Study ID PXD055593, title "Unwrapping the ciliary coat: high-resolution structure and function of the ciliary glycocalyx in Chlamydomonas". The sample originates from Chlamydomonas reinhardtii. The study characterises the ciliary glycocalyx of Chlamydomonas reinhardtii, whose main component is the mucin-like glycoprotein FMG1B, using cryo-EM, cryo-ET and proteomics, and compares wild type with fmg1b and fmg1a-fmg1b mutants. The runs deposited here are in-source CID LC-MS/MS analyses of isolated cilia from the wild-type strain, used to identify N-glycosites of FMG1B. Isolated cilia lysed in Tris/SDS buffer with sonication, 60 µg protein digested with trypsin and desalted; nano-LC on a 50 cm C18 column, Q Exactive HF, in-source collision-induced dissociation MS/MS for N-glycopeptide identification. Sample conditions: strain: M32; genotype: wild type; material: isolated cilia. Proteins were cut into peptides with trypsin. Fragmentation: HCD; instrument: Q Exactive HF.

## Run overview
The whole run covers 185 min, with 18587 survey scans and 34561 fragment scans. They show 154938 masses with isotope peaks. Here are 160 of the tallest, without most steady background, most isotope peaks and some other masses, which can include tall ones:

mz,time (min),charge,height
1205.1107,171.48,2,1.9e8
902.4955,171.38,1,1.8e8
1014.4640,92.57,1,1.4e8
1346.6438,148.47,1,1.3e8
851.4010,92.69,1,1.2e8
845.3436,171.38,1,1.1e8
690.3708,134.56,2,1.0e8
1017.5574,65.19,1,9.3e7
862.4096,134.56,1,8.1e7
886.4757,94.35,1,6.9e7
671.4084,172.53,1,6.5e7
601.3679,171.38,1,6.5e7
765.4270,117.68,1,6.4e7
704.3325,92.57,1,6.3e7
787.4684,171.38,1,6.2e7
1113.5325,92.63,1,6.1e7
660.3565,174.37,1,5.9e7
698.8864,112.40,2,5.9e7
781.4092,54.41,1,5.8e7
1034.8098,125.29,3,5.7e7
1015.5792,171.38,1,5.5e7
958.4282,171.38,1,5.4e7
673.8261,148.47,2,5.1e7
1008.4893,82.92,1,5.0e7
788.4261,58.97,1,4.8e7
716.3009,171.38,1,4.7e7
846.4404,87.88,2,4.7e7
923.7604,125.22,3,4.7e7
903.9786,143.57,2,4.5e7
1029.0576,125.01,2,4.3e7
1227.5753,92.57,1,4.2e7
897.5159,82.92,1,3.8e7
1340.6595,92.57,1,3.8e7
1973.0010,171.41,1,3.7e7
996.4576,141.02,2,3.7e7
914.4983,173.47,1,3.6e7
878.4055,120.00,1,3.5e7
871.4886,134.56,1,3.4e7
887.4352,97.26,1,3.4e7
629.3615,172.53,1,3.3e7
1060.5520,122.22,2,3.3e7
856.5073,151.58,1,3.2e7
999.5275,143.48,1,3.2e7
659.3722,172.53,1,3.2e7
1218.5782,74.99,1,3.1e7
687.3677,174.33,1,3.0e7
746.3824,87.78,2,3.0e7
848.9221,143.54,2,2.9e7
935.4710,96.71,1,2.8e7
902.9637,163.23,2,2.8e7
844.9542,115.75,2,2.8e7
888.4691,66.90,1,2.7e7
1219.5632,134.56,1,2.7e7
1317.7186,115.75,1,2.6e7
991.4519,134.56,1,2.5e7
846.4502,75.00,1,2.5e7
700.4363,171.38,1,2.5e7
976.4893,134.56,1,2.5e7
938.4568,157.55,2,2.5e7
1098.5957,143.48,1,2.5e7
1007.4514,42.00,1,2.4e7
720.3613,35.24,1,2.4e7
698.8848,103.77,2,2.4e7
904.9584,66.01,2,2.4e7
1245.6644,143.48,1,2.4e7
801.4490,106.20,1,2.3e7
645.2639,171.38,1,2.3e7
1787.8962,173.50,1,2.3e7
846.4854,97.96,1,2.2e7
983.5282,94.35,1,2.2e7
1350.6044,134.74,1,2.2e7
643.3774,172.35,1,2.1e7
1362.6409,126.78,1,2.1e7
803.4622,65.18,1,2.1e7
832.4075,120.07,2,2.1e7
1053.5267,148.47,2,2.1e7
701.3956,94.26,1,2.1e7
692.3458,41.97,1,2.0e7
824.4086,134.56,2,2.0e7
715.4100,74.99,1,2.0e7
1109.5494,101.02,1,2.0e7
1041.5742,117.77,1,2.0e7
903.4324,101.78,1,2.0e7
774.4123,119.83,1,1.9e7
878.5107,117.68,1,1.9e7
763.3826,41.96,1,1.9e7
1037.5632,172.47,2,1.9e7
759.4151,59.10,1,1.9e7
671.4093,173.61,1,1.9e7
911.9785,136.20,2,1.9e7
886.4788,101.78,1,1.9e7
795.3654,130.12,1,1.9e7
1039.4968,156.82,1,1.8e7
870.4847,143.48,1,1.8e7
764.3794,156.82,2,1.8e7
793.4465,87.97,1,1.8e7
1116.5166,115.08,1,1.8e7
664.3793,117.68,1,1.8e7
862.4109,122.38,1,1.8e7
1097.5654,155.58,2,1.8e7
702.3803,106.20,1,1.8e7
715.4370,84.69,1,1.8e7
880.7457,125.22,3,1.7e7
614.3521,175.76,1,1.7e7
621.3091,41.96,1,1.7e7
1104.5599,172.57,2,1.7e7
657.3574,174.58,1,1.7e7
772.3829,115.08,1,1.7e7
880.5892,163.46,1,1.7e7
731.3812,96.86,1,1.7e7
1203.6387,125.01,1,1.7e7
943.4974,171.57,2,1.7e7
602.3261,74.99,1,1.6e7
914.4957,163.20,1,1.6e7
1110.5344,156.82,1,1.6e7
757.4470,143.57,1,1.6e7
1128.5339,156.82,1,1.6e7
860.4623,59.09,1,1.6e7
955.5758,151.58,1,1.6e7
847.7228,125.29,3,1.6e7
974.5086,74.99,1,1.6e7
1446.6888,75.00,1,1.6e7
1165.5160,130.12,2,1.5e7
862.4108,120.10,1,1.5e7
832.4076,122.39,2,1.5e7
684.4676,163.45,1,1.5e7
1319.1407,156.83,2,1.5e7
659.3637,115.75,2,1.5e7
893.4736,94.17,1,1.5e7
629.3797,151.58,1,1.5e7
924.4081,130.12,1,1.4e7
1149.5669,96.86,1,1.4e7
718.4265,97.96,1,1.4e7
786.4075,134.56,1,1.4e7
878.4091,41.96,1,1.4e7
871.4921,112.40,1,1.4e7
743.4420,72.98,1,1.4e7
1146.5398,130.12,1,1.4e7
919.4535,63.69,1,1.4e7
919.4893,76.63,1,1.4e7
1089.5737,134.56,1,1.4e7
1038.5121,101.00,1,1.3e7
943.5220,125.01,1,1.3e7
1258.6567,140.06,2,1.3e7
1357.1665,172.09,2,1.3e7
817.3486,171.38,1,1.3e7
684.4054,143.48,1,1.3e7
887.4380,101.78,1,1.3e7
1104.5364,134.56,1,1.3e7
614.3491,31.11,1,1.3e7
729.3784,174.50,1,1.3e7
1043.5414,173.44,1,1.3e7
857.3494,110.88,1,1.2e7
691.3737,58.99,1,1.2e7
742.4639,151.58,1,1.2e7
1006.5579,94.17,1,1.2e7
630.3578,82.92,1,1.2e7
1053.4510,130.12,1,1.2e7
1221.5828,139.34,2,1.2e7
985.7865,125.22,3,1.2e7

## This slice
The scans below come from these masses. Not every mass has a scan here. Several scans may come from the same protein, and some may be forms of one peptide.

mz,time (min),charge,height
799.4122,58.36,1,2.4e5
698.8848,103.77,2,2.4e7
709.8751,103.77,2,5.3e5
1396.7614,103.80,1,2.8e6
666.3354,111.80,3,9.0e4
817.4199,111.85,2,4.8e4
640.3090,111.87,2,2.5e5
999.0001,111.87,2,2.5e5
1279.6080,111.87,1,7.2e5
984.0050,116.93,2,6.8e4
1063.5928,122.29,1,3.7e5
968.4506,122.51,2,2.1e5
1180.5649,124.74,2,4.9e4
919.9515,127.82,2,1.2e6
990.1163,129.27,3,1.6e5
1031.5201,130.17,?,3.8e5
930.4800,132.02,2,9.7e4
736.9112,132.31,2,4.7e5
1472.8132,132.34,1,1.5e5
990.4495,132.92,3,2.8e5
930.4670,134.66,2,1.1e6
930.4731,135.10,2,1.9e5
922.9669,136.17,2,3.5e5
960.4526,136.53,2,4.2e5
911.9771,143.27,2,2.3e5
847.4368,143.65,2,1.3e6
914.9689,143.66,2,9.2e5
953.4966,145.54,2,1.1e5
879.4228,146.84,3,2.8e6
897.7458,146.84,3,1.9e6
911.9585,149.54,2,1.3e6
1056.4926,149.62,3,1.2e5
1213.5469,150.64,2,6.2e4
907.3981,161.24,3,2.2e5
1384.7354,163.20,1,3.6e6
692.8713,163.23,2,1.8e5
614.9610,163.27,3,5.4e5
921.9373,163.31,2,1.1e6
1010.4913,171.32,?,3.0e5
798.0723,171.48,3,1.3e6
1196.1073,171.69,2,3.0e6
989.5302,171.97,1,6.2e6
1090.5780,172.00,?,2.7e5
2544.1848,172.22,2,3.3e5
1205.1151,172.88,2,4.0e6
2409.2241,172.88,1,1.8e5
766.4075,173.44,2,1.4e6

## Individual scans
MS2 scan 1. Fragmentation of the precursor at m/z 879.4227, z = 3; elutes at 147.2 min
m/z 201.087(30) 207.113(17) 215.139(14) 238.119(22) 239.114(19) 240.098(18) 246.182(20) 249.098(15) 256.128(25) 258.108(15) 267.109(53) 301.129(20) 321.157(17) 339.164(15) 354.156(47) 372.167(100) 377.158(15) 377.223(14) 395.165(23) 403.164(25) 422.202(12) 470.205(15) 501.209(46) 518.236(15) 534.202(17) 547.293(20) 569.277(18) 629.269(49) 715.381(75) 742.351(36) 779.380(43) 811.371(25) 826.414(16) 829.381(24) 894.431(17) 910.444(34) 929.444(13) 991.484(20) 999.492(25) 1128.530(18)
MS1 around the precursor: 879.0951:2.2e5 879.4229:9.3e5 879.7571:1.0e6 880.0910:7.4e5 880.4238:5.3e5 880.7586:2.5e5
Fragment matches:
201.087	internal AE
207.113	a2
215.139	internal IT
238.119	internal PAS-H2O
239.114	internal HE-CO
240.098	internal N(-nh3)AA
246.182	y2
249.098	internal HE-H2O
256.128	internal PAS
258.108	internal EQ
267.109	internal HE
301.129	internal YH
354.156	b3-H2O
372.167	b3
377.158	internal HEQ-H2O
377.223	y3
395.165	internal HEQ
403.164	internal PASM(ox)
501.209	b4
534.202	internal PASM(ox)M
547.293	y5-CH4SO
629.269	b5
715.381	y7-CH4SO
742.351	b6
779.380	y7
811.371	b7-H2O
829.381	b7
910.444	b8-H2O
929.444	b17^2
999.492	b9
1128.530	b10
Call: AYHEQLSVAEITN(-nh3)AAFEPASM(ox)MVK, long shot, 30%

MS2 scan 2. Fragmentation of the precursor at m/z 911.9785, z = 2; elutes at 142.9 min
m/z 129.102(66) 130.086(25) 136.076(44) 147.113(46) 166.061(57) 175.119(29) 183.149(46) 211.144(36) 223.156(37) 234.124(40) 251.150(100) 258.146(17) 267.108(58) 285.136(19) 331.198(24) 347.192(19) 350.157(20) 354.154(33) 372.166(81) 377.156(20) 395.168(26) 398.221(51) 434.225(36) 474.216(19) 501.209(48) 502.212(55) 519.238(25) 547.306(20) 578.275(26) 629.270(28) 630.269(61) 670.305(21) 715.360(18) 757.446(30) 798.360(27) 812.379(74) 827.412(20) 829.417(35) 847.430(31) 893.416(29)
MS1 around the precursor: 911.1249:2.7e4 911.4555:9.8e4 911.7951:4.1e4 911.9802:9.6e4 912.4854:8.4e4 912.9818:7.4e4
Fragment matches:
129.102	y1-H2O
130.086	y1-NH3
136.076	immonium Y
147.113	y1
223.156	a2
251.150	b2
258.146	y2-H2O
347.192	y3
398.221	b3
434.225	y4
547.306	y5
757.446	y7
Call: IHFM(ox)LSSYAPIISAEK, very likely, 90%

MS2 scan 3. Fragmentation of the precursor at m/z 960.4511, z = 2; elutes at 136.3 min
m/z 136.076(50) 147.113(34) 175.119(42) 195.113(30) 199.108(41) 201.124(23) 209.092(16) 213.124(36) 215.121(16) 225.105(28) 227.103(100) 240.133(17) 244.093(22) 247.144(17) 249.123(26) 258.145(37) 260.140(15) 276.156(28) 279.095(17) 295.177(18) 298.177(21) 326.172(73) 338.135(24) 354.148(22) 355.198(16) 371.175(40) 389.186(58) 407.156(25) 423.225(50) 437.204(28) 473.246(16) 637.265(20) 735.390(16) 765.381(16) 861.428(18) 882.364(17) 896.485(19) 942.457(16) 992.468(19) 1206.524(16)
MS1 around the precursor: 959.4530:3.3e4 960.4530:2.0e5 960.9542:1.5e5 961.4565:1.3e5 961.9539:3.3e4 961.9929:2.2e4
Fragment matches:
136.076	immonium Y
147.113	y1
258.145	y2-H2O
260.140	b2
276.156	y2
326.172	internal PEV
371.175	b3-H2O
389.186	b3
407.156	internal YDQ
423.225	y3
765.381	y6
861.428	b7
992.468	b8
Call: KMEPEVFMYDQVFEK, near certain, 99%

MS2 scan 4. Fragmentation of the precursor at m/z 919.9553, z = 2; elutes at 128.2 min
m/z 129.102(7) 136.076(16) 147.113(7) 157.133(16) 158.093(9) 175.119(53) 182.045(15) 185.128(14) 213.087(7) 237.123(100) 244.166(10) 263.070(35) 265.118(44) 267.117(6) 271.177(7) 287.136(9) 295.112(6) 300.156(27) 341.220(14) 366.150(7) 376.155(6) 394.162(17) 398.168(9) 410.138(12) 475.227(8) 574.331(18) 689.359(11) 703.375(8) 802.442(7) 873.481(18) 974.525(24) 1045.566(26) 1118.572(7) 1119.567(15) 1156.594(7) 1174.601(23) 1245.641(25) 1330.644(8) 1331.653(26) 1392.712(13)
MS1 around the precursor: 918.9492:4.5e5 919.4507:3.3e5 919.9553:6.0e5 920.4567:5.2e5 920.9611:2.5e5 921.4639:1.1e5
Fragment matches:
157.133	a2
158.093	y1-NH3
175.119	y1
185.128	b2
263.070	internal DM(ox)
267.117	internal M(ox)F-CO
271.177	y2-NH3
287.136	internal ASQ
295.112	internal M(ox)F
300.156	b3
366.150	internal M(ox)FA
376.155	internal LDM(ox)
410.138	internal DM(ox)F
574.331	y5
703.375	y6
873.481	y8
974.525	y9
1045.566	y10
1156.594	y11-H2O
1174.601	y11
1245.641	y12
1392.712	y13
Call: ALDM(ox)FAEATGLEASQLR, near certain, 99%

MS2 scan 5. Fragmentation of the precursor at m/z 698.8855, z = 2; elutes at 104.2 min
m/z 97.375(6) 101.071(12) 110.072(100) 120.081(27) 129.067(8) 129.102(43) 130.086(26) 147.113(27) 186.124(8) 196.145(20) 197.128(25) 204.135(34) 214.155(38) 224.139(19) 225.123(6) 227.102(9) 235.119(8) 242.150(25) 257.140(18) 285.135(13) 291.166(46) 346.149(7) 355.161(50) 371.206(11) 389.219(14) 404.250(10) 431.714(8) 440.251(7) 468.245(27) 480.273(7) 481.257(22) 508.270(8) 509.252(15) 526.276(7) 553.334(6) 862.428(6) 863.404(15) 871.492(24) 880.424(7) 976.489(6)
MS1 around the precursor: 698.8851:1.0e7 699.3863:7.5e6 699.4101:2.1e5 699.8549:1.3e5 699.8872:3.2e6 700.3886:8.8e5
Fragment matches:
101.071	a1
110.072	immonium H
120.081	immonium F
129.102	y1-H2O
130.086	y1-NH3
147.113	y1
186.124	y2-H2O
204.135	y2
214.155	a2
224.139	b2-H2O
225.123	b2-NH3
227.102	internal PE
235.119	internal HP
242.150	b2
257.140	internal FH-CO
285.135	internal FH
291.166	y3
355.161	internal PEQ
371.206	b3-H2O
389.219	b3
404.250	y4
431.714	b7-H2O^2
468.245	internal PEQL
508.270	b4-H2O
509.252	b4-NH3
526.276	b4
862.428	b7-H2O
863.404	b7-NH3
871.492	y8
880.424	b7
976.489	b8-NH3
Call: QLFHPEQLISGK, near certain, 99%

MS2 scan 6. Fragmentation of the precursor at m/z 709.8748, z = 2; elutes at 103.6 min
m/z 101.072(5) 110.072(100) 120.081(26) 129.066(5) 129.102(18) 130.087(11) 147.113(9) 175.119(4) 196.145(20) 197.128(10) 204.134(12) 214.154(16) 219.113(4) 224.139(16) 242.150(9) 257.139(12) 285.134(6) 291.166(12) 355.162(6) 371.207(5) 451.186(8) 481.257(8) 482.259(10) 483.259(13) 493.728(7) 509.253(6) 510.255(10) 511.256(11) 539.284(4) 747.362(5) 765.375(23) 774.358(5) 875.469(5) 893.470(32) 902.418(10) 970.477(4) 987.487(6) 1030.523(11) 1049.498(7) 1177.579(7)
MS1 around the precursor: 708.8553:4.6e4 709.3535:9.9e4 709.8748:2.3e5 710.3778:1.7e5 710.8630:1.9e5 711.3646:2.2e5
Relative to scan 5, the neutral mass is about 21.98 Da heavier. Shared peaks include that scan's b2, y1, y2 and y3. Moved by the same mass: scan 5's b7 to 902.418, y8 to 893.470.
Fragment matches:
101.072	a1
110.072	immonium H
120.081	immonium F
129.102	y1-H2O
130.087	y1-NH3
147.113	y1
204.134	y2
214.154	a2
224.139	b2-H2O
242.150	b2
257.139	internal FH-CO
285.134	internal FH
291.166	y3
371.207	b3-H2O
509.253	b4-NH3
774.358	b6
875.469	y8-H2O
893.470	y8
902.418	b7
1030.523	y9
Call: QLFHPEQLISGK + a sodium ion in place of a proton (+21.982 Da) (site open), very likely, 90%

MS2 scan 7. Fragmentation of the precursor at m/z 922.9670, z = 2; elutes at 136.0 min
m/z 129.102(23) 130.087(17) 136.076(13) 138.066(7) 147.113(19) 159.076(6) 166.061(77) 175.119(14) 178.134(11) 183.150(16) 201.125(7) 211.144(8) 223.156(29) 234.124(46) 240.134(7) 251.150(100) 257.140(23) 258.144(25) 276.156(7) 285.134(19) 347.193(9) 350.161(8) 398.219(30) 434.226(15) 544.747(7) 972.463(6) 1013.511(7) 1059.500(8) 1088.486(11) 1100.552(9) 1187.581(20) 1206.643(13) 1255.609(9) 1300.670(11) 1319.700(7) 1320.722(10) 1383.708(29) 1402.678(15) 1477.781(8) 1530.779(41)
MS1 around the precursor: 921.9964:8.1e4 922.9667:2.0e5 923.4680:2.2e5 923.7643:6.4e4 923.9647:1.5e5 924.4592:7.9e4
Fragment matches: none made
Call: none found

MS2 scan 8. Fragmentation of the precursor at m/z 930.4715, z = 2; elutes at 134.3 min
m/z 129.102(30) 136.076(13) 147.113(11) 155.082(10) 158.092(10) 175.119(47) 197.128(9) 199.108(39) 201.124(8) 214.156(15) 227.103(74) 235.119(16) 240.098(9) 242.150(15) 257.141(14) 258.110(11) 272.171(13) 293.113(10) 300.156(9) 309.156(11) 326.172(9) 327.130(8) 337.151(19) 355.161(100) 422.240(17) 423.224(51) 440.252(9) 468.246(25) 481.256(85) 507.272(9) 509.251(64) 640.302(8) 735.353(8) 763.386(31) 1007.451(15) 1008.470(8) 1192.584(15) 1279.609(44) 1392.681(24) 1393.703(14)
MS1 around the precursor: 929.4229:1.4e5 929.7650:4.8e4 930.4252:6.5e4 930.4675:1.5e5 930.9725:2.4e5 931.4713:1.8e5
Fragment matches:
158.092	y1-NH3
175.119	y1
199.108	a2
201.124	internal IS
214.156	internal QL-CO
227.103	b2
240.098	internal EQ-H2O
242.150	internal QL
258.110	internal EQ
337.151	b3-H2O
355.161	b3
440.252	a4
468.246	b4
507.272	y4
640.302	y12^2
763.386	y7
1007.451	y9
1192.584	y11
1279.609	y12
1392.681	y13
Call: PEQLISGKEDAANNFAR, near certain, 99%

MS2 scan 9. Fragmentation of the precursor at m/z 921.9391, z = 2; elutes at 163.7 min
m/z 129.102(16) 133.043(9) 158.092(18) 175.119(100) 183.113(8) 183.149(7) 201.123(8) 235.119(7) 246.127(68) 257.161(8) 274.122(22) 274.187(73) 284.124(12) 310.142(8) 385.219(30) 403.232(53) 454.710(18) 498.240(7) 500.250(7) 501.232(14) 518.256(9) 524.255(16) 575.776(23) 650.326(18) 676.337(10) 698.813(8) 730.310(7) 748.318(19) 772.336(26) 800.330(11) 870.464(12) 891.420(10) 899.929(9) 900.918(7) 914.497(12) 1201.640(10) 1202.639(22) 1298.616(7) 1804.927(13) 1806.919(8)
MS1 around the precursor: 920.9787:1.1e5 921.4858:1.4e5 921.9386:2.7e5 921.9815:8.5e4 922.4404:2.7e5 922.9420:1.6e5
Fragment matches:
133.043	a1
158.092	y1-NH3
175.119	y1
183.113	internal TV-H2O
201.123	internal TV
246.127	a2
257.161	y2-NH3
274.122	b2
274.187	y2
385.219	y3-H2O
403.232	y3
500.250	y4-H2O
501.232	y4-NH3
518.256	y4
772.336	a6
800.330	b6
914.497	y8
Call: C(cam)IFLDLEPTVVDEVR with a calcium ion in place of two protons (+37.947 Da); the site is not settled, very likely, 90%

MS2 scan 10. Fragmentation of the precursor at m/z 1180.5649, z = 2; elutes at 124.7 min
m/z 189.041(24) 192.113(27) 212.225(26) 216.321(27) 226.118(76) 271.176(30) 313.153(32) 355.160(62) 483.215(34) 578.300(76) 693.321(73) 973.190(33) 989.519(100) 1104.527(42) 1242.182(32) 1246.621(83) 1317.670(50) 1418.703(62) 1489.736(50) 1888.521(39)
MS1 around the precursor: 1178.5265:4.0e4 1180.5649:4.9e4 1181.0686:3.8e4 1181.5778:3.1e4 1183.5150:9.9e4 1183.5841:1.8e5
Fragment matches:
313.153	internal SPQ
355.160	internal PQE
989.519	y11
1246.621	y14
1317.670	y15
1418.703	y16
1489.736	y17
Call: SVSPQEQDATAAADGVAAMTGAVGR, very likely, 90%

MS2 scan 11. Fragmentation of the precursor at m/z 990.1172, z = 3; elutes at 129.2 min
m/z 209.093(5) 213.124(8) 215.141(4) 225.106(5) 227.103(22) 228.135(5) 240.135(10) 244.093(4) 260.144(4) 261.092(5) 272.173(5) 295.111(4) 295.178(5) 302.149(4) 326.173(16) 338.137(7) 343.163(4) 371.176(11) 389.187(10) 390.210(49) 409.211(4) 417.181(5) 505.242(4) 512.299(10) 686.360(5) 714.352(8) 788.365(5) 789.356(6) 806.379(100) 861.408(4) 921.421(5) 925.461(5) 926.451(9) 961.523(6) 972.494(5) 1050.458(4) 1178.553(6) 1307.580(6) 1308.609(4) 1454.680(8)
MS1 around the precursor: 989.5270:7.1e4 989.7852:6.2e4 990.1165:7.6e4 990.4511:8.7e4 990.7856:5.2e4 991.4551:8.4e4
Fragment matches:
209.093	internal EP-H2O
227.103	internal EP
228.135	internal QV
244.093	internal DQ
260.144	b2
261.092	internal ME
295.111	internal FM(ox)
302.149	internal PGF
326.173	internal PEV
343.163	internal DQV
371.176	b3-H2O
389.187	b3
390.210	y4
417.181	internal DPGF
505.242	y5
686.360	a6
714.352	b6
788.365	y8-H2O
789.356	y8-NH3
806.379	y8
861.408	b7
921.421	y9
1050.458	y10
1178.553	y11
1307.580	y12
1454.680	y13
Call: KMEPEVFM(ox)YDQVFEKEDPGFDGASR with an M+1 precursor, very likely, 95%

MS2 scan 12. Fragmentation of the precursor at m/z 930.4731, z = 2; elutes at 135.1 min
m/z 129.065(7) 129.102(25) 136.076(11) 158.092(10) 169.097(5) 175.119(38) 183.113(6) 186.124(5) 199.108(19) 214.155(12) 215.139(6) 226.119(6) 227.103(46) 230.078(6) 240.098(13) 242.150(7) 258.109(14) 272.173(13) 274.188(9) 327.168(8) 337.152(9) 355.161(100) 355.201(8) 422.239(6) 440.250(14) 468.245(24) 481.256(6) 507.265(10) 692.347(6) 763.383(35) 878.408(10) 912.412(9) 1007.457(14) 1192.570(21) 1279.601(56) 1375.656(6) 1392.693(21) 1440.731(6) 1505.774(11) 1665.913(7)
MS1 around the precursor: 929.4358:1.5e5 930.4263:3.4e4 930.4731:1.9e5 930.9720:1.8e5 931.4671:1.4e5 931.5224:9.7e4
Same precursor as scan 8. Recurring here: scan 8's b4, y1, y4, y7, y9, y11, y12 and y13.
Fragment matches:
158.092	y1-NH3
175.119	y1
186.124	internal GK
199.108	a2
214.155	internal QL-CO
227.103	b2
240.098	internal EQ-H2O
242.150	internal QL
258.109	internal EQ
327.168	a3
337.152	b3-H2O
355.161	b3
440.250	a4
468.245	b4
507.265	y4
692.347	y6
763.383	y7
878.408	y8
1007.457	y9
1192.570	y11
1279.601	y12
1375.656	y13-NH3
1392.693	y13
1505.774	y14
Call: PEQLISGKEDAANNFAR, near certain, 99%

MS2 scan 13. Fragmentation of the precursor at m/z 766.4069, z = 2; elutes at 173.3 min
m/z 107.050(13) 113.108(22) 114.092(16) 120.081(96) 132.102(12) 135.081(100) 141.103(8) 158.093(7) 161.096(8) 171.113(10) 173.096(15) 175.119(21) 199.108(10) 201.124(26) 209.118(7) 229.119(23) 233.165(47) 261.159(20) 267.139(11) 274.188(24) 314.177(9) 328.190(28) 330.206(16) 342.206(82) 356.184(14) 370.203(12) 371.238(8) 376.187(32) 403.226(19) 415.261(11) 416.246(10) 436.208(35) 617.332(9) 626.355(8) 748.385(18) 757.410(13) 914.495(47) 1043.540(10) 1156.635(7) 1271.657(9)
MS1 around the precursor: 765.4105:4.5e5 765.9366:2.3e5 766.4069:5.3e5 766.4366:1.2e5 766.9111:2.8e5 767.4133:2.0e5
Relative to scan 9, the neutral mass is about 311.06 Da lighter. Shared peaks include that scan's y1, y2, y3 and y8.
Fragment matches:
120.081	immonium F
158.093	y1-NH3
171.113	internal PT-CO
175.119	y1
199.108	internal PT
201.124	internal TV
229.119	internal LD
233.165	a2
261.159	b2
274.188	y2
376.187	b3
403.226	y3
617.332	y5
757.410	parent-H2O^2
914.495	y8
1043.540	y9
1156.635	y10
1271.657	y11
Call: FLDLEPTVVDEVR, near certain, 99%

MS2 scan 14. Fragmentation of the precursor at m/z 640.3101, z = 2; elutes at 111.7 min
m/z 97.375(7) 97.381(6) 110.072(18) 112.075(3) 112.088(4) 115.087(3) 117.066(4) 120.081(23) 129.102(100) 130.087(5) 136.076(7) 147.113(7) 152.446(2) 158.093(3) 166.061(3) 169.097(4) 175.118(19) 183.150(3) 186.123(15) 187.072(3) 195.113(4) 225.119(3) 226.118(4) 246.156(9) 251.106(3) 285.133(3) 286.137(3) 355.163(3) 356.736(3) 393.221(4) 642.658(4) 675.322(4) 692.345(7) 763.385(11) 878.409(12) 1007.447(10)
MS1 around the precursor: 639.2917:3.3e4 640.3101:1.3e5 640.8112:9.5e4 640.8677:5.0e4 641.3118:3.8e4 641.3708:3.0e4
Against scan 8, the neutral mass is about 580.32 Da lighter. The peaks in common include that scan's y1, y7 and y9.
Fragment matches:
112.088	immonium R-NH3
117.066	a2
120.081	immonium F
158.093	y1-NH3
175.118	y1
246.156	y2
393.221	y3
675.322	y6-NH3
692.345	y6
763.385	y7
878.409	y8
1007.447	y9
Call: SGKEDAANNFAR, near certain, 99%

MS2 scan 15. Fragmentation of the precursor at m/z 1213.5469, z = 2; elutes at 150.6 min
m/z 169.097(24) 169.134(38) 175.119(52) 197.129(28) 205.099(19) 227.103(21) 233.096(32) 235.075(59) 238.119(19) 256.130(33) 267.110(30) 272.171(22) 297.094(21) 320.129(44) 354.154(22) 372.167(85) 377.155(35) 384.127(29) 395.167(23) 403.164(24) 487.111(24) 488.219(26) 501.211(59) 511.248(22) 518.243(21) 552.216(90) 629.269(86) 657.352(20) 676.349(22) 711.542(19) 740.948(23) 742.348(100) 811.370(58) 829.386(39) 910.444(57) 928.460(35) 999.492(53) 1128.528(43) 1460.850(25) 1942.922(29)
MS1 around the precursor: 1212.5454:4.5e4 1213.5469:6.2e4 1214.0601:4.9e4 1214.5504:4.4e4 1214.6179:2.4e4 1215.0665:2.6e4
Fragment matches:
169.097	internal PA
227.103	internal EP
233.096	y2-CH4SO
235.075	internal SM(ox)
238.119	internal PAS-H2O
256.130	internal PAS
267.110	internal HE
297.094	y2
320.129	y3-CH4SO
354.154	b3-H2O
372.167	b3
377.155	internal HEQ-H2O
384.127	y3
395.167	internal HEQ
403.164	internal PASM(ox)
488.219	y5-CH4SO
501.211	b4
552.216	y5
629.269	b5
742.348	b6
811.370	b7-H2O
829.386	b7
910.444	b8-H2O
928.460	b8
999.492	b9
1128.528	b10
Call: AYHEQLSVAEITNAAFEPASM(ox)M, very likely, 90%; AYHEQLSVAEITNAAFEPASMM(ox), long shot, 10%
These differ only in where the modification sits.

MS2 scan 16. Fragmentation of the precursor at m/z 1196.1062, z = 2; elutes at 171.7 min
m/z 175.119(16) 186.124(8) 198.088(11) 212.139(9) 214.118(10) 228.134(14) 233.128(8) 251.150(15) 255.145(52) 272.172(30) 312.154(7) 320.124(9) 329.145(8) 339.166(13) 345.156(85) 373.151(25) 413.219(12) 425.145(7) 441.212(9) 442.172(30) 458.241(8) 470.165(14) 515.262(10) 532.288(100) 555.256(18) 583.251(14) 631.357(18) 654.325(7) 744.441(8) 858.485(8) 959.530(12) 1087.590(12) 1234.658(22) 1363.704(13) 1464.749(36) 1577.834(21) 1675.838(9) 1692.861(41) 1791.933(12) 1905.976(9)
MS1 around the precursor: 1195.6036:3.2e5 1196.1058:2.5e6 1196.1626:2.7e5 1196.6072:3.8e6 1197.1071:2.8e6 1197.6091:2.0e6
Fragment matches:
175.119	y1
186.124	internal NV-CO
214.118	internal NV
228.134	internal LN
255.145	y2-NH3
272.172	y2
329.145	internal NVD
339.166	internal D(-h2o)GAL
345.156	a4
373.151	b4
515.262	y4-NH3
532.288	y4
583.251	b6-NH3
631.357	y5
744.441	y6
858.485	y7
959.530	y8
1087.590	y9
1234.658	y10
1363.704	y11
1464.749	y12
1577.834	y13
1675.838	y14-NH3
1692.861	y14
1791.933	y15
1905.976	y16
Call: FD(-h2o)GALNVDITEFQTNLVPYPR, toss-up, 60%

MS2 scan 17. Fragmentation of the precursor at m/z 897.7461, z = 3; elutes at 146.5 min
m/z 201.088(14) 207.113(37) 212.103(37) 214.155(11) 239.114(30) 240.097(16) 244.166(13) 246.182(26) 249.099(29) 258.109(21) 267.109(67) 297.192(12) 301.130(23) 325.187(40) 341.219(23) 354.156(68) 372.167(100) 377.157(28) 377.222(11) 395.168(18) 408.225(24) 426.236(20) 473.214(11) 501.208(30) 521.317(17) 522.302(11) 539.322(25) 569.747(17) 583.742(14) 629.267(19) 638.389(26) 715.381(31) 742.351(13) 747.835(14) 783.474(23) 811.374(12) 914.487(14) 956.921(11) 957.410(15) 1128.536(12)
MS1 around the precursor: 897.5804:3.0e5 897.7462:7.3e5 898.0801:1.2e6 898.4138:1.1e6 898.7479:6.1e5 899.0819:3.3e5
Fragment matches:
207.113	a2
246.182	y2
354.156	b3-H2O
372.167	b3
377.157	internal HEQ-H2O
377.222	y3
395.168	internal HEQ
473.214	a4
501.208	b4
583.742	b10^2
629.267	b5
715.381	y7-CH4SO
742.351	b6
747.835	b13^2
811.374	b7-H2O
956.921	b17^2
Call: AYHEQLSVAEITNAAFEPASM(ox)MVK with a calcium ion in place of two protons (+37.947 Da); the site is not settled, long shot, 35%

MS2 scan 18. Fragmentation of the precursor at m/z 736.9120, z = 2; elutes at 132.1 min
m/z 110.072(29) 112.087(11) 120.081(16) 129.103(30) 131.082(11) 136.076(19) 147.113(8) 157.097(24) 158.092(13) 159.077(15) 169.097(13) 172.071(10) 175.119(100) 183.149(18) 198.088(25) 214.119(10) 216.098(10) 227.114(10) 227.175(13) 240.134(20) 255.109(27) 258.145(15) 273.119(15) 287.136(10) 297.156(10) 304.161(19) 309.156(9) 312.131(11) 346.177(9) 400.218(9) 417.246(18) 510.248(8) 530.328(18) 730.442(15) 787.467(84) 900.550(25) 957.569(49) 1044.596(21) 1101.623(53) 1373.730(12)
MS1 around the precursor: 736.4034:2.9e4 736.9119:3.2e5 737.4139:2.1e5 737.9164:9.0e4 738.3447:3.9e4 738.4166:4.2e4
Fragment matches:
112.087	immonium R-NH3
129.103	a2
131.082	internal GT-CO
157.097	b2
158.092	y1-NH3
159.077	internal GT
172.071	internal GGG
175.119	y1
198.088	internal GGT-H2O
214.119	b3
216.098	internal GGT
227.175	internal LL
240.134	internal SGL-H2O
258.145	internal SGL
273.119	internal GGGT
287.136	y2-NH3
304.161	y2
400.218	y3-NH3
417.246	y3
530.328	y4
730.442	y6
787.467	y7
900.550	y8
957.569	y9
1044.596	y10
1101.623	y11
1373.730	y15
Call: VGGGTGSGLGSLLLER, near certain, 99%

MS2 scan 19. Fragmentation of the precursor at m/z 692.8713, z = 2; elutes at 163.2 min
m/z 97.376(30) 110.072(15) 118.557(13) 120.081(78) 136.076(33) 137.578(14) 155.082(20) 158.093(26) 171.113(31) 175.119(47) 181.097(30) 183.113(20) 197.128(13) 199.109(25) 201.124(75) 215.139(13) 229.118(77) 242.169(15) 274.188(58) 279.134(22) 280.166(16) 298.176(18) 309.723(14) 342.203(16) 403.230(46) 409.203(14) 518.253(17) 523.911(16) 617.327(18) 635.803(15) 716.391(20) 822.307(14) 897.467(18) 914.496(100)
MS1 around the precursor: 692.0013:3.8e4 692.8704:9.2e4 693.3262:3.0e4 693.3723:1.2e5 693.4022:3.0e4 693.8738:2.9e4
Relative to scan 13, the neutral mass is about 147.07 Da lighter. Recurring here: scan 13's y1, y2, y3, y5 and y8. Moved by the same mass: that scan's b3 to 229.118 (b2 here).
Fragment matches:
158.093	y1-NH3
171.113	internal PT-CO
175.119	y1
181.097	internal PT-H2O
199.109	internal PT
201.124	a2
229.118	b2
274.188	y2
280.166	internal PTV-H2O
298.176	internal PTV
342.203	b3
403.230	y3
518.253	y4
617.327	y5
716.391	y6
897.467	y8-NH3
914.496	y8
Call: LDLEPTVVDEVR, near certain, 99%

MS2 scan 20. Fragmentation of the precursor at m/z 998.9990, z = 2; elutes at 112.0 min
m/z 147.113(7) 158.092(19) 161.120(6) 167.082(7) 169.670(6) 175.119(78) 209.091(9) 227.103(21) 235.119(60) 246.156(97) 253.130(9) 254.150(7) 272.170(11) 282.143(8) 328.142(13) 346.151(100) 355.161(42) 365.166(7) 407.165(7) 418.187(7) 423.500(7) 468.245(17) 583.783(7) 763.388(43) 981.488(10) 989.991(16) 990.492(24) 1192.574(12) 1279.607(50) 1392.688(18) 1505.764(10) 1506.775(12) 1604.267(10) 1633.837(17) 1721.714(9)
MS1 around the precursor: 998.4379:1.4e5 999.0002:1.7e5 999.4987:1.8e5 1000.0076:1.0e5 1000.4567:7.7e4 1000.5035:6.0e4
Relative to scan 12, the neutral mass is about 137.05 Da heavier. The peaks in common include scan 12's y1, y7, y11, y12, y13 and y14.
Fragment matches:
158.092	y1-NH3
175.119	y1
209.091	internal PE-H2O
227.103	internal PE
235.119	b2
246.156	y2
346.151	b3-H2O
355.161	internal PEQ
468.245	internal PEQL
763.388	y7
989.991	parent-H2O^2
990.492	parent-NH3^2
1192.574	y11
1279.607	y12
1392.688	y13
1505.764	y14
1506.775	y14 iso1
1633.837	y15
Call: HPEQLISGKEDAANNFAR, near certain, 99%

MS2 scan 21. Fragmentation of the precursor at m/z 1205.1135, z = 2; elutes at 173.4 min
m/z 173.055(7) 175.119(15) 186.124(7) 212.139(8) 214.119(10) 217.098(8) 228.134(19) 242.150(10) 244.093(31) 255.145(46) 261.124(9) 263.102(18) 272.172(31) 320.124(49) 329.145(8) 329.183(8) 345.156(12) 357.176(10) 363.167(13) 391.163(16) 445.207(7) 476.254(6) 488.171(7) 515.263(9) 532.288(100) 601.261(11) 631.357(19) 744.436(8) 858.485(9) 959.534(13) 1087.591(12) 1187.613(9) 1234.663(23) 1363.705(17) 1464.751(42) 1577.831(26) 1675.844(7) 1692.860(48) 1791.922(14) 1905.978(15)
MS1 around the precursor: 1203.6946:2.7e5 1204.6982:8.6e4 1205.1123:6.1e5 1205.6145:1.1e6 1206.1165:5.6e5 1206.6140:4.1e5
Fragment matches:
173.055	internal DG
175.119	y1
186.124	internal NV-CO
214.119	internal NV
228.134	internal LN
242.150	internal GAL
244.093	internal DGA
255.145	y2-NH3
261.124	internal PY
263.102	b2
272.172	y2
320.124	b3
329.145	internal NVD
329.183	internal TNL
357.176	internal DGAL
363.167	a4
391.163	b4
515.263	y4-NH3
532.288	y4
601.261	b6-NH3
631.357	y5
744.436	y6
858.485	y7
959.534	y8
1087.591	y9
1234.663	y10
1363.705	y11
1464.751	y12
1577.831	y13
1675.844	y14-NH3
1692.860	y14
1791.922	y15
1905.978	y16
Call: FDGALNVDITEFQTNLVPYPR, near certain, 99%

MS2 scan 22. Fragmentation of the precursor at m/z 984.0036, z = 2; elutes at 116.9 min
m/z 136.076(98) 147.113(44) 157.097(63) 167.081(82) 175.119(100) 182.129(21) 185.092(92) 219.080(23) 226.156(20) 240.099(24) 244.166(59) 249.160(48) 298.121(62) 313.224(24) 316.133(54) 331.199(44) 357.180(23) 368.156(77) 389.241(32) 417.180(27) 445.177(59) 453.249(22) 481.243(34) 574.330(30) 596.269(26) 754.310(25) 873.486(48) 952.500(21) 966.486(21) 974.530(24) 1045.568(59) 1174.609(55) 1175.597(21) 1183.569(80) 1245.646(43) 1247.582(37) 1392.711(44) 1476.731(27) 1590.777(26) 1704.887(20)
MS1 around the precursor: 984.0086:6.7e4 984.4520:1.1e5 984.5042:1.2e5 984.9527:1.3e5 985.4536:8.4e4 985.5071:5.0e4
Compared with scan 4, the neutral mass is about 128.10 Da heavier. Recurring here: that scan's y1, y5, y8, y9, y10, y11, y12 and y13. Moved by the same mass: that scan's b2 to 313.224 (b3 here).
Fragment matches:
175.119	y1
182.129	b2-H2O
313.224	b3
574.330	y5
873.486	y8
974.530	y9
1045.568	y10
1174.609	y11
1245.646	y12
1392.711	y13
1590.777	y15-CH4SO
Call: KALDM(ox)FAEATGLEASQLR, near certain, 99%

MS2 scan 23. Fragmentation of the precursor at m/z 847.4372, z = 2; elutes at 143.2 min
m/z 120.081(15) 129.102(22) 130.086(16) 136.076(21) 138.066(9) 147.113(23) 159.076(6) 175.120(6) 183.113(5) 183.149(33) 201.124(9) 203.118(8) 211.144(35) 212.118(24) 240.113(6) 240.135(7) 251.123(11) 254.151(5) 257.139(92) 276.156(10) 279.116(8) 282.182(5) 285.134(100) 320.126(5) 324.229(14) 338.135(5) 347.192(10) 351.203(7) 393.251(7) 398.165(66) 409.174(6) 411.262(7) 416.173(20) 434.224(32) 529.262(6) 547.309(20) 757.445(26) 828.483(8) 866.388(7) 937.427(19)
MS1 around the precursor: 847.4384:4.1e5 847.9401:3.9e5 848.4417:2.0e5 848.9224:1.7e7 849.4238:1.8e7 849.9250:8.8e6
Against scan 2, the neutral mass is about 129.08 Da lighter. The peaks in common include that scan's y1, y3, y4, y5 and y7.
Fragment matches:
120.081	immonium F
129.102	y1-H2O
130.086	y1-NH3
136.076	immonium Y
147.113	y1
159.076	internal SA
183.113	internal LS-H2O
183.149	internal PI-CO
201.124	internal LS
211.144	internal PI
251.123	internal FM-CO
257.139	a2
276.156	y2
279.116	internal FM
282.182	internal API
285.134	b2
320.126	internal SSY-H2O
324.229	internal PII
338.135	internal SSY
347.192	y3
398.165	b3-H2O
409.174	internal SSYA
411.262	internal PIIS
416.173	b3
434.224	y4
529.262	b4
547.309	y5
757.445	y7
828.483	y8
866.388	b7
937.427	b8
Call: HFMLSSYAPIISAEK, near certain, 99%

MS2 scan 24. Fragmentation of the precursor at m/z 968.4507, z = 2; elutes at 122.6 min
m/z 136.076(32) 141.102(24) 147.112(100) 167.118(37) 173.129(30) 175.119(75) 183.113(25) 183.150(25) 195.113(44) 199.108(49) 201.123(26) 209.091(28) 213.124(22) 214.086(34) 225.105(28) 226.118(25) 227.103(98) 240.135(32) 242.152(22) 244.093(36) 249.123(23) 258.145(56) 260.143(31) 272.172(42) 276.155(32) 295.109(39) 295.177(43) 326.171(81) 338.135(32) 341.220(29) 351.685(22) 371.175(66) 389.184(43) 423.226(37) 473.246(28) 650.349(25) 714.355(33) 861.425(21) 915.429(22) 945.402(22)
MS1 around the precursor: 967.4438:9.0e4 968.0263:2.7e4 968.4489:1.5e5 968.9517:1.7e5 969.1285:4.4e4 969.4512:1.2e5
Against scan 3, the neutral mass is about 16.00 Da heavier. Recurring here: scan 3's b2, b3, b7, y1, y2 and y3.
Fragment matches:
136.076	immonium Y
147.112	y1
258.145	y2-H2O
260.143	b2
276.155	y2
326.171	internal PEV
371.175	b3-H2O
389.184	b3
423.226	y3
650.349	y5
714.355	b6
861.425	b7
Call: KMEPEVFM(ox)YDQVFEK, near certain, 99%

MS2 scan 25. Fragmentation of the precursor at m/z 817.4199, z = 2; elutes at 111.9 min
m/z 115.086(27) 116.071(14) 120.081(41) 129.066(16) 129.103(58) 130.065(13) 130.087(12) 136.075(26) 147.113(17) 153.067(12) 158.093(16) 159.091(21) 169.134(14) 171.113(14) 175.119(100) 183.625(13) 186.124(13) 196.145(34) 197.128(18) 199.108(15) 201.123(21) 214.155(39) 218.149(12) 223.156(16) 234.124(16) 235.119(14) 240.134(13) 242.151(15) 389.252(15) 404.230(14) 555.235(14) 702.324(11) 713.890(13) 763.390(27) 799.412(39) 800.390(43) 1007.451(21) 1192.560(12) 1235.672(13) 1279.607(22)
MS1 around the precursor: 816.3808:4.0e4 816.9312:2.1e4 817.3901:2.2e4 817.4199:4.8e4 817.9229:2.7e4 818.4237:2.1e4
Against scan 8, the neutral mass is about 226.10 Da lighter. Shared peaks include scan 8's y1, y7, y9, y11 and y12. Moved by the same mass: scan 8's b4 to 242.151 (b2 here).
Fragment matches:
120.081	immonium F
158.093	y1-NH3
175.119	y1
214.155	a2
242.151	b2
763.390	y7
1007.451	y9
1192.560	y11
1279.607	y12
Call: QLISGKEDAANNFAR, very likely, 85%

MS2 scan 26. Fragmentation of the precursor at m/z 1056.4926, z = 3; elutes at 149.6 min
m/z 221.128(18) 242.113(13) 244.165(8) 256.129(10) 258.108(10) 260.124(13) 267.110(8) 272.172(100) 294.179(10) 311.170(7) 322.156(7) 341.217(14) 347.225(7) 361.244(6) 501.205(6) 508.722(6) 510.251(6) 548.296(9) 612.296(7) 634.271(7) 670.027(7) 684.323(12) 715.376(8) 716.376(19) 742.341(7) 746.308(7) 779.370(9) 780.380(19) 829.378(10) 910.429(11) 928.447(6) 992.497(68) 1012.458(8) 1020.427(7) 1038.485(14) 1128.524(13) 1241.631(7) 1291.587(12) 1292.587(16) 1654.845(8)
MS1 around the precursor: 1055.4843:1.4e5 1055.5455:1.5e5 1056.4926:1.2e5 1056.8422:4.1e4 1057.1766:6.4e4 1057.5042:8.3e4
Fragment matches:
256.129	internal PAS
258.108	internal N(deam)AA
272.172	y2
501.205	b4
612.296	b11-H2O^2
742.341	b6
829.378	b7
910.429	b8-H2O
928.447	b8
1128.524	b10
1291.587	y11
1292.587	y11 iso1
Call: AYHEQLSVAEITN(deam)AAFEPASMMVKC(cam)DPR with an M+1 precursor, likely, 65%; AYHEQLSVAEITNAAFEPASMMVKC(cam)DPR with an M+2 precursor, long shot, 25%
Either deamidation, or the instrument picked a heavier isotope.

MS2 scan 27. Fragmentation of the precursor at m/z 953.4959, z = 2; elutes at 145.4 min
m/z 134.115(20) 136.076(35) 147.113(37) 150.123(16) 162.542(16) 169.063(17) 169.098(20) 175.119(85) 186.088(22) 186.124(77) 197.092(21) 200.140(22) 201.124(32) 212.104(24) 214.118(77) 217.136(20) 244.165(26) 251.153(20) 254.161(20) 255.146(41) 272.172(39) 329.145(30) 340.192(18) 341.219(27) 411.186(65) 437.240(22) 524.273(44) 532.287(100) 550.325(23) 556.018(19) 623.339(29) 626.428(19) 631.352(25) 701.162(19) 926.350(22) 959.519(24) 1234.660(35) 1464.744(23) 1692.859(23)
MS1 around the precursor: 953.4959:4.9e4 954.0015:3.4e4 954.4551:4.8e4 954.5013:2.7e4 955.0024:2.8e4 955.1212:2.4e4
Compared with scan 21, this peptide measures about 503.24 Da lighter. Shared peaks include that scan's y1, y2, y4, y5, y10, y12 and y14.
Fragment matches:
136.076	immonium Y
175.119	y1
186.124	a2
197.092	b2-NH3
214.118	b2
254.161	y2-H2O
255.146	y2-NH3
272.172	y2
329.145	b3
532.287	y4
631.352	y5
1234.660	y10
1464.744	y12
1692.859	y14
Call: NVDITEFQTNLVPYPR, near certain, 99%

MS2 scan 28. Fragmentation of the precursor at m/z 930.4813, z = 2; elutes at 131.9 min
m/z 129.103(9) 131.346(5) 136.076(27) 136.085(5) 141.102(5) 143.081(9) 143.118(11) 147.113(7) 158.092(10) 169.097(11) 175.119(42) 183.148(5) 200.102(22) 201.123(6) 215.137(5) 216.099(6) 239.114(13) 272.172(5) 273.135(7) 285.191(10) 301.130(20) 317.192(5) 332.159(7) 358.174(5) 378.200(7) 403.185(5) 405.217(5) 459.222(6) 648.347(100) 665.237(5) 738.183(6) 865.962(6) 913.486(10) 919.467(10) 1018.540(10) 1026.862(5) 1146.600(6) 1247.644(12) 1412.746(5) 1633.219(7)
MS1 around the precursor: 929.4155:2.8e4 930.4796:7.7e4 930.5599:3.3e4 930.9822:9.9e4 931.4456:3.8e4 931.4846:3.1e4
Fragment matches:
136.076	immonium Y
141.102	internal PA-CO
143.081	b2
158.092	y1-NH3
169.097	internal PA
175.119	y1
200.102	b3
239.114	internal HT
273.135	internal YH-CO
301.130	internal YH
317.192	y3
332.159	internal PAY
648.347	y6
919.467	y9
1018.540	y10
1146.600	y11
1247.644	y12
Call: AAGIYHTQVGVDPAYAAR, near certain, 99%

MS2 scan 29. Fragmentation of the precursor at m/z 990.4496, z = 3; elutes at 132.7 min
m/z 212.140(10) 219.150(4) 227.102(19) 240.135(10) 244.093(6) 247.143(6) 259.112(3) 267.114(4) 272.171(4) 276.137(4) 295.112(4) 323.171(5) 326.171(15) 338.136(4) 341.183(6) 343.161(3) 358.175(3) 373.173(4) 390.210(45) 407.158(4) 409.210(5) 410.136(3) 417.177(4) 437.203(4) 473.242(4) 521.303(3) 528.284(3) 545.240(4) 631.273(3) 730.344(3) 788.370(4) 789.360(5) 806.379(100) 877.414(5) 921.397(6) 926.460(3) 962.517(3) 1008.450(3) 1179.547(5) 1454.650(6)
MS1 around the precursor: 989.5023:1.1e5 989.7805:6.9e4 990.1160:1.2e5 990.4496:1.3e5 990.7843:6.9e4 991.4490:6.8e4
Fragment matches:
212.140	b2-CH4SO
219.150	internal VF-CO
227.102	internal EP
244.093	internal DQ
247.143	internal VF
259.112	b2-NH3
267.114	internal MY-CO
276.137	b2
295.112	internal MY
326.171	internal PEV
341.183	b3-CH4SO
343.161	internal DQV
373.173	internal KED
390.210	y4
407.158	internal YDQ
410.136	internal MYD
417.177	internal DPGF
631.273	b5
730.344	b6
788.370	y8-H2O
789.360	y8-NH3
806.379	y8
877.414	b7
921.397	y9
1008.450	b8
1454.650	y13
Call: KM(ox)EPEVFMYDQVFEKEDPGFDGASR with an M+2 precursor, very likely, 85%

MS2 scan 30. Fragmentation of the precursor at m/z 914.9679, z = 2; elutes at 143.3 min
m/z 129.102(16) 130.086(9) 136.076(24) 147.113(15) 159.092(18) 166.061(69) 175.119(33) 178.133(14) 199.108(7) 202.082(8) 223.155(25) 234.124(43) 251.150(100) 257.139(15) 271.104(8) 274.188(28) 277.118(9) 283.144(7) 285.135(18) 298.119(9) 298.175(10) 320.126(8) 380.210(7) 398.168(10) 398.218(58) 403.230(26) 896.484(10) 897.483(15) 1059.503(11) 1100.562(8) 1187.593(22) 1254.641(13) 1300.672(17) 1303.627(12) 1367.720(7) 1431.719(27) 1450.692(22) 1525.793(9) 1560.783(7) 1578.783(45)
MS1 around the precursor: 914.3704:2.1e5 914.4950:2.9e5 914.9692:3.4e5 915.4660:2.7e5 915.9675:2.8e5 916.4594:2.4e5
Fragment matches:
129.102	y1-H2O
130.086	y1-NH3
136.076	immonium Y
147.113	y1
223.155	a2
251.150	b2
257.139	internal HF-CO
285.135	internal HF
380.210	b3-H2O
398.218	b3
1100.562	y10
1187.593	y11
1300.672	y12
1431.719	y13
1560.783	y14-H2O
1578.783	y14
Call: IHFMLSSYAPIISAEK plus a sodium ion in place of a proton (+21.982 Da), site not determined, toss-up, 40%

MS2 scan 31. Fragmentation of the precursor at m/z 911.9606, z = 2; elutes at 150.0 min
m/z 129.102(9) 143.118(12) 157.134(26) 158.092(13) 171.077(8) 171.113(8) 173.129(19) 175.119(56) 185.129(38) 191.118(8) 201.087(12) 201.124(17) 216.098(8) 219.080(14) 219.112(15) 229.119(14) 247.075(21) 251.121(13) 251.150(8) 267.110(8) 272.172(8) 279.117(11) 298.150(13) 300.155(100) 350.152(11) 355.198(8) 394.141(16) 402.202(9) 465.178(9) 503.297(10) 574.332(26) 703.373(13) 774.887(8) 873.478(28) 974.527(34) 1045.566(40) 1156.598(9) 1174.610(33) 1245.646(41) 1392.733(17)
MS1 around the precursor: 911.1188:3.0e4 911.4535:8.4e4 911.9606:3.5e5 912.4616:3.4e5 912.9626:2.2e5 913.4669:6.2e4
Relative to scan 4, the neutral mass is about 15.99 Da lighter. The peaks in common include scan 4's y1, y5, y6, y8, y9, y10, y11 and y12.
Fragment matches:
143.118	internal GL-CO
157.134	a2
158.092	y1-NH3
171.113	internal GL
175.119	y1
185.129	b2
191.118	internal FA-CO
201.087	internal AE
201.124	internal LD-CO
216.098	internal SQ
219.080	internal DM-CO
219.112	internal FA
229.119	internal LD
247.075	internal DM
251.121	internal MF-CO
279.117	internal MF
300.155	b3
350.152	internal MFA
394.141	internal DMF
465.178	internal DMFA
503.297	y4
574.332	y5
703.373	y6
873.478	y8
974.527	y9
1045.566	y10
1156.598	y11-H2O
1174.610	y11
1245.646	y12
Call: ALDMFAEATGLEASQLR, near certain, 99%

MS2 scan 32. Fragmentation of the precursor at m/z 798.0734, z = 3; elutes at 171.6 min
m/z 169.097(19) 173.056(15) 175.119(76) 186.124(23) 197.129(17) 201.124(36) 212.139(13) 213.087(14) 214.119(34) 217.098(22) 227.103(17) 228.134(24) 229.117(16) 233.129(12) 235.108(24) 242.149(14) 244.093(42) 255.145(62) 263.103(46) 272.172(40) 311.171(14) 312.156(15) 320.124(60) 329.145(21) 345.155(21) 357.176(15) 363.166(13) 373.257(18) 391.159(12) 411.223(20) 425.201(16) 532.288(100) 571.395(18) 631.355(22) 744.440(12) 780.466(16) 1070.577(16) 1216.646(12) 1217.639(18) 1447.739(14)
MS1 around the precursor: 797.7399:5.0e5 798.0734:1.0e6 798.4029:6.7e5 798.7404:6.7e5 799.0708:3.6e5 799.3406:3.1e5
Fragment matches:
173.056	internal DG
175.119	y1
186.124	internal NV-CO
197.129	internal VP
201.124	internal DI-CO
214.119	internal NV
228.134	internal LN
229.117	internal DI
235.108	a2
242.149	internal GAL
244.093	internal DGA
255.145	y2-NH3
263.103	b2
272.172	y2
312.156	internal TN(-nh3)L
320.124	b3
329.145	internal NVD
357.176	internal DGAL
363.166	a4
391.159	b4
411.223	internal TN(-nh3)LV
532.288	y4
631.355	y5
744.440	y6
1070.577	y9
1217.639	y10
1447.739	y12
Call: FDGALNVDITEFQTN(-nh3)LVPYPR, toss-up, 45%; FDGALNVDITEFQ(-nh3)TNLVPYPR, long shot, 25%
These differ only in where the modification sits.

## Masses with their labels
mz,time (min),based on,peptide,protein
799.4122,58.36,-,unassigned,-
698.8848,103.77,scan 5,QLFHPEQLISGK,TUBA1 (or a close relative)
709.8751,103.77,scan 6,QLFHPEQLISGK with a sodium ion in place of a proton (+21.982 Da) (unlocalised),TUBA1 (or a close relative)
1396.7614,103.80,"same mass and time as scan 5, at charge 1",QLFHPEQLISGK,TUBA1 (or a close relative)
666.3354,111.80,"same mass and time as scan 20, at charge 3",HPEQLISGKEDAANNFAR,TUBA1 (or a close relative)
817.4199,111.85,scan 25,QLISGKEDAANNFAR,TUBA1 (or a close relative)
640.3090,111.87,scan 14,SGKEDAANNFAR,TUBA1 (or a close relative)
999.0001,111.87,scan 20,HPEQLISGKEDAANNFAR,TUBA1 (or a close relative)
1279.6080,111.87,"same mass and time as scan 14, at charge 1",SGKEDAANNFAR,TUBA1 (or a close relative)
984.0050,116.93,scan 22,KALDM(ox)FAEATGLEASQLR,Uncharacterized protein (A8ICC1)
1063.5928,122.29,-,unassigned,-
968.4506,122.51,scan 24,KMEPEVFM(ox)YDQVFEK,Uncharacterized protein (A8ICC1)
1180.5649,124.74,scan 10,SVSPQEQDATAAADGVAAMTGAVGR,Uncharacterized protein (A8JGM3)
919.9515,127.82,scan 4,ALDM(ox)FAEATGLEASQLR,Uncharacterized protein (A8ICC1)
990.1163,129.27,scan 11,KMEPEVFM(ox)YDQVFEKEDPGFDGASR with an M+1 precursor,Uncharacterized protein (A8ICC1)
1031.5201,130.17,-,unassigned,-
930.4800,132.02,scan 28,AAGIYHTQVGVDPAYAAR,Uncharacterized protein (A8JGM3)
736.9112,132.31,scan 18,VGGGTGSGLGSLLLER,TUBA1 (or a close relative)
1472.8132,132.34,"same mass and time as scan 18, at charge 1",VGGGTGSGLGSLLLER,TUBA1 (or a close relative)
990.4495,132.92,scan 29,KM(ox)EPEVFMYDQVFEKEDPGFDGASR with an M+2 precursor,Uncharacterized protein (A8ICC1)
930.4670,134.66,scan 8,PEQLISGKEDAANNFAR,TUBA1 (or a close relative)
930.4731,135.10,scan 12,PEQLISGKEDAANNFAR,TUBA1 (or a close relative)
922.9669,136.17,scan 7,unassigned,-
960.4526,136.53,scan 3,KMEPEVFMYDQVFEK,Uncharacterized protein (A8ICC1)
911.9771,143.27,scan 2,IHFM(ox)LSSYAPIISAEK,TUBA1 (or a close relative)
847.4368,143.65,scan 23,HFMLSSYAPIISAEK,TUBA1 (or a close relative)
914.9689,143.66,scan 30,IHFMLSSYAPIISAEK + a sodium ion in place of a proton (+21.982 Da) (site open) (only a guess),"TUBA1 (or a close relative), if the peptide is right"
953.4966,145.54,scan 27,NVDITEFQTNLVPYPR,TUBA1 (or a close relative)
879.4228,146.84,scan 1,AYHEQLSVAEITN(-nh3)AAFEPASM(ox)MVK (only a guess),"TUBA1 (or a close relative), if the peptide is right"
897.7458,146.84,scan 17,AYHEQLSVAEITNAAFEPASM(ox)MVK + a calcium ion in place of two protons (+37.947 Da) (site open) (only a guess),"TUBA1 (or a close relative), if the peptide is right"
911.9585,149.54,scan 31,ALDMFAEATGLEASQLR,Uncharacterized protein (A8ICC1)
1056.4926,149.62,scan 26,AYHEQLSVAEITN(deam)AAFEPASMMVKC(cam)DPR with an M+1 precursor (uncertain),TUBA1
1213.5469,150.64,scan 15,AYHEQLSVAEITNAAFEPASM(ox)M (site uncertain),TUBA1 (or a close relative)
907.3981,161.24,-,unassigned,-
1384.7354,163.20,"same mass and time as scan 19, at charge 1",LDLEPTVVDEVR,TUBA1 (or a close relative)
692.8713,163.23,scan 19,LDLEPTVVDEVR,TUBA1 (or a close relative)
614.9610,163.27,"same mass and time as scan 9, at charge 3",C(cam)IFLDLEPTVVDEVR + a calcium ion in place of two protons (+37.947 Da) (site open),TUBA1 (or a close relative)
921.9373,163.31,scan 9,C(cam)IFLDLEPTVVDEVR with a calcium ion in place of two protons (+37.947 Da) (unlocalised),TUBA1 (or a close relative)
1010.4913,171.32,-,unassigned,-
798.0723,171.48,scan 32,FDGALNVDITEFQTN(-nh3)LVPYPR (only a guess),"TUBA1 (or a close relative), if the peptide is right"
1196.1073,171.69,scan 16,FD(-h2o)GALNVDITEFQTNLVPYPR (uncertain),"TUBA1 (or a close relative), if the peptide is right"
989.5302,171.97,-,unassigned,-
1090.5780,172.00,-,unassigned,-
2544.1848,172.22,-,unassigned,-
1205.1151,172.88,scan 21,FDGALNVDITEFQTNLVPYPR,TUBA1 (or a close relative)
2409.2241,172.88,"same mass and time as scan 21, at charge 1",FDGALNVDITEFQTNLVPYPR,TUBA1 (or a close relative)
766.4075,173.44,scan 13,FLDLEPTVVDEVR,TUBA1 (or a close relative)

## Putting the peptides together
- Scans 2, 5, 6, 8, 9, 12, 13, 14, 15, 18, 19, 20, 21, 23, 25, 26 and 27: 15 peptides of Tubulin alpha-1 chain (TUBA1, P09204). These scans cover residues 65-79, 85-105, 141-156 and 244-308 of its 451 residues. 14 of the peptides could also come from a close relative. Scans 1, 16, 17, 30 and 32 may belong here too.
- Scans 3, 4, 11, 22, 24, 29 and 31: 4 peptides of Uncharacterized protein (CHLRE_10g424250v5, A8ICC1). These scans cover residues 130-147 and 151-175 of its 242 residues.
- Scans 10 and 28: 2 peptides of Uncharacterized protein (CHLRE_12g497200v5, A8JGM3). These scans cover residues 510-527 and 604-628 of its 739 residues.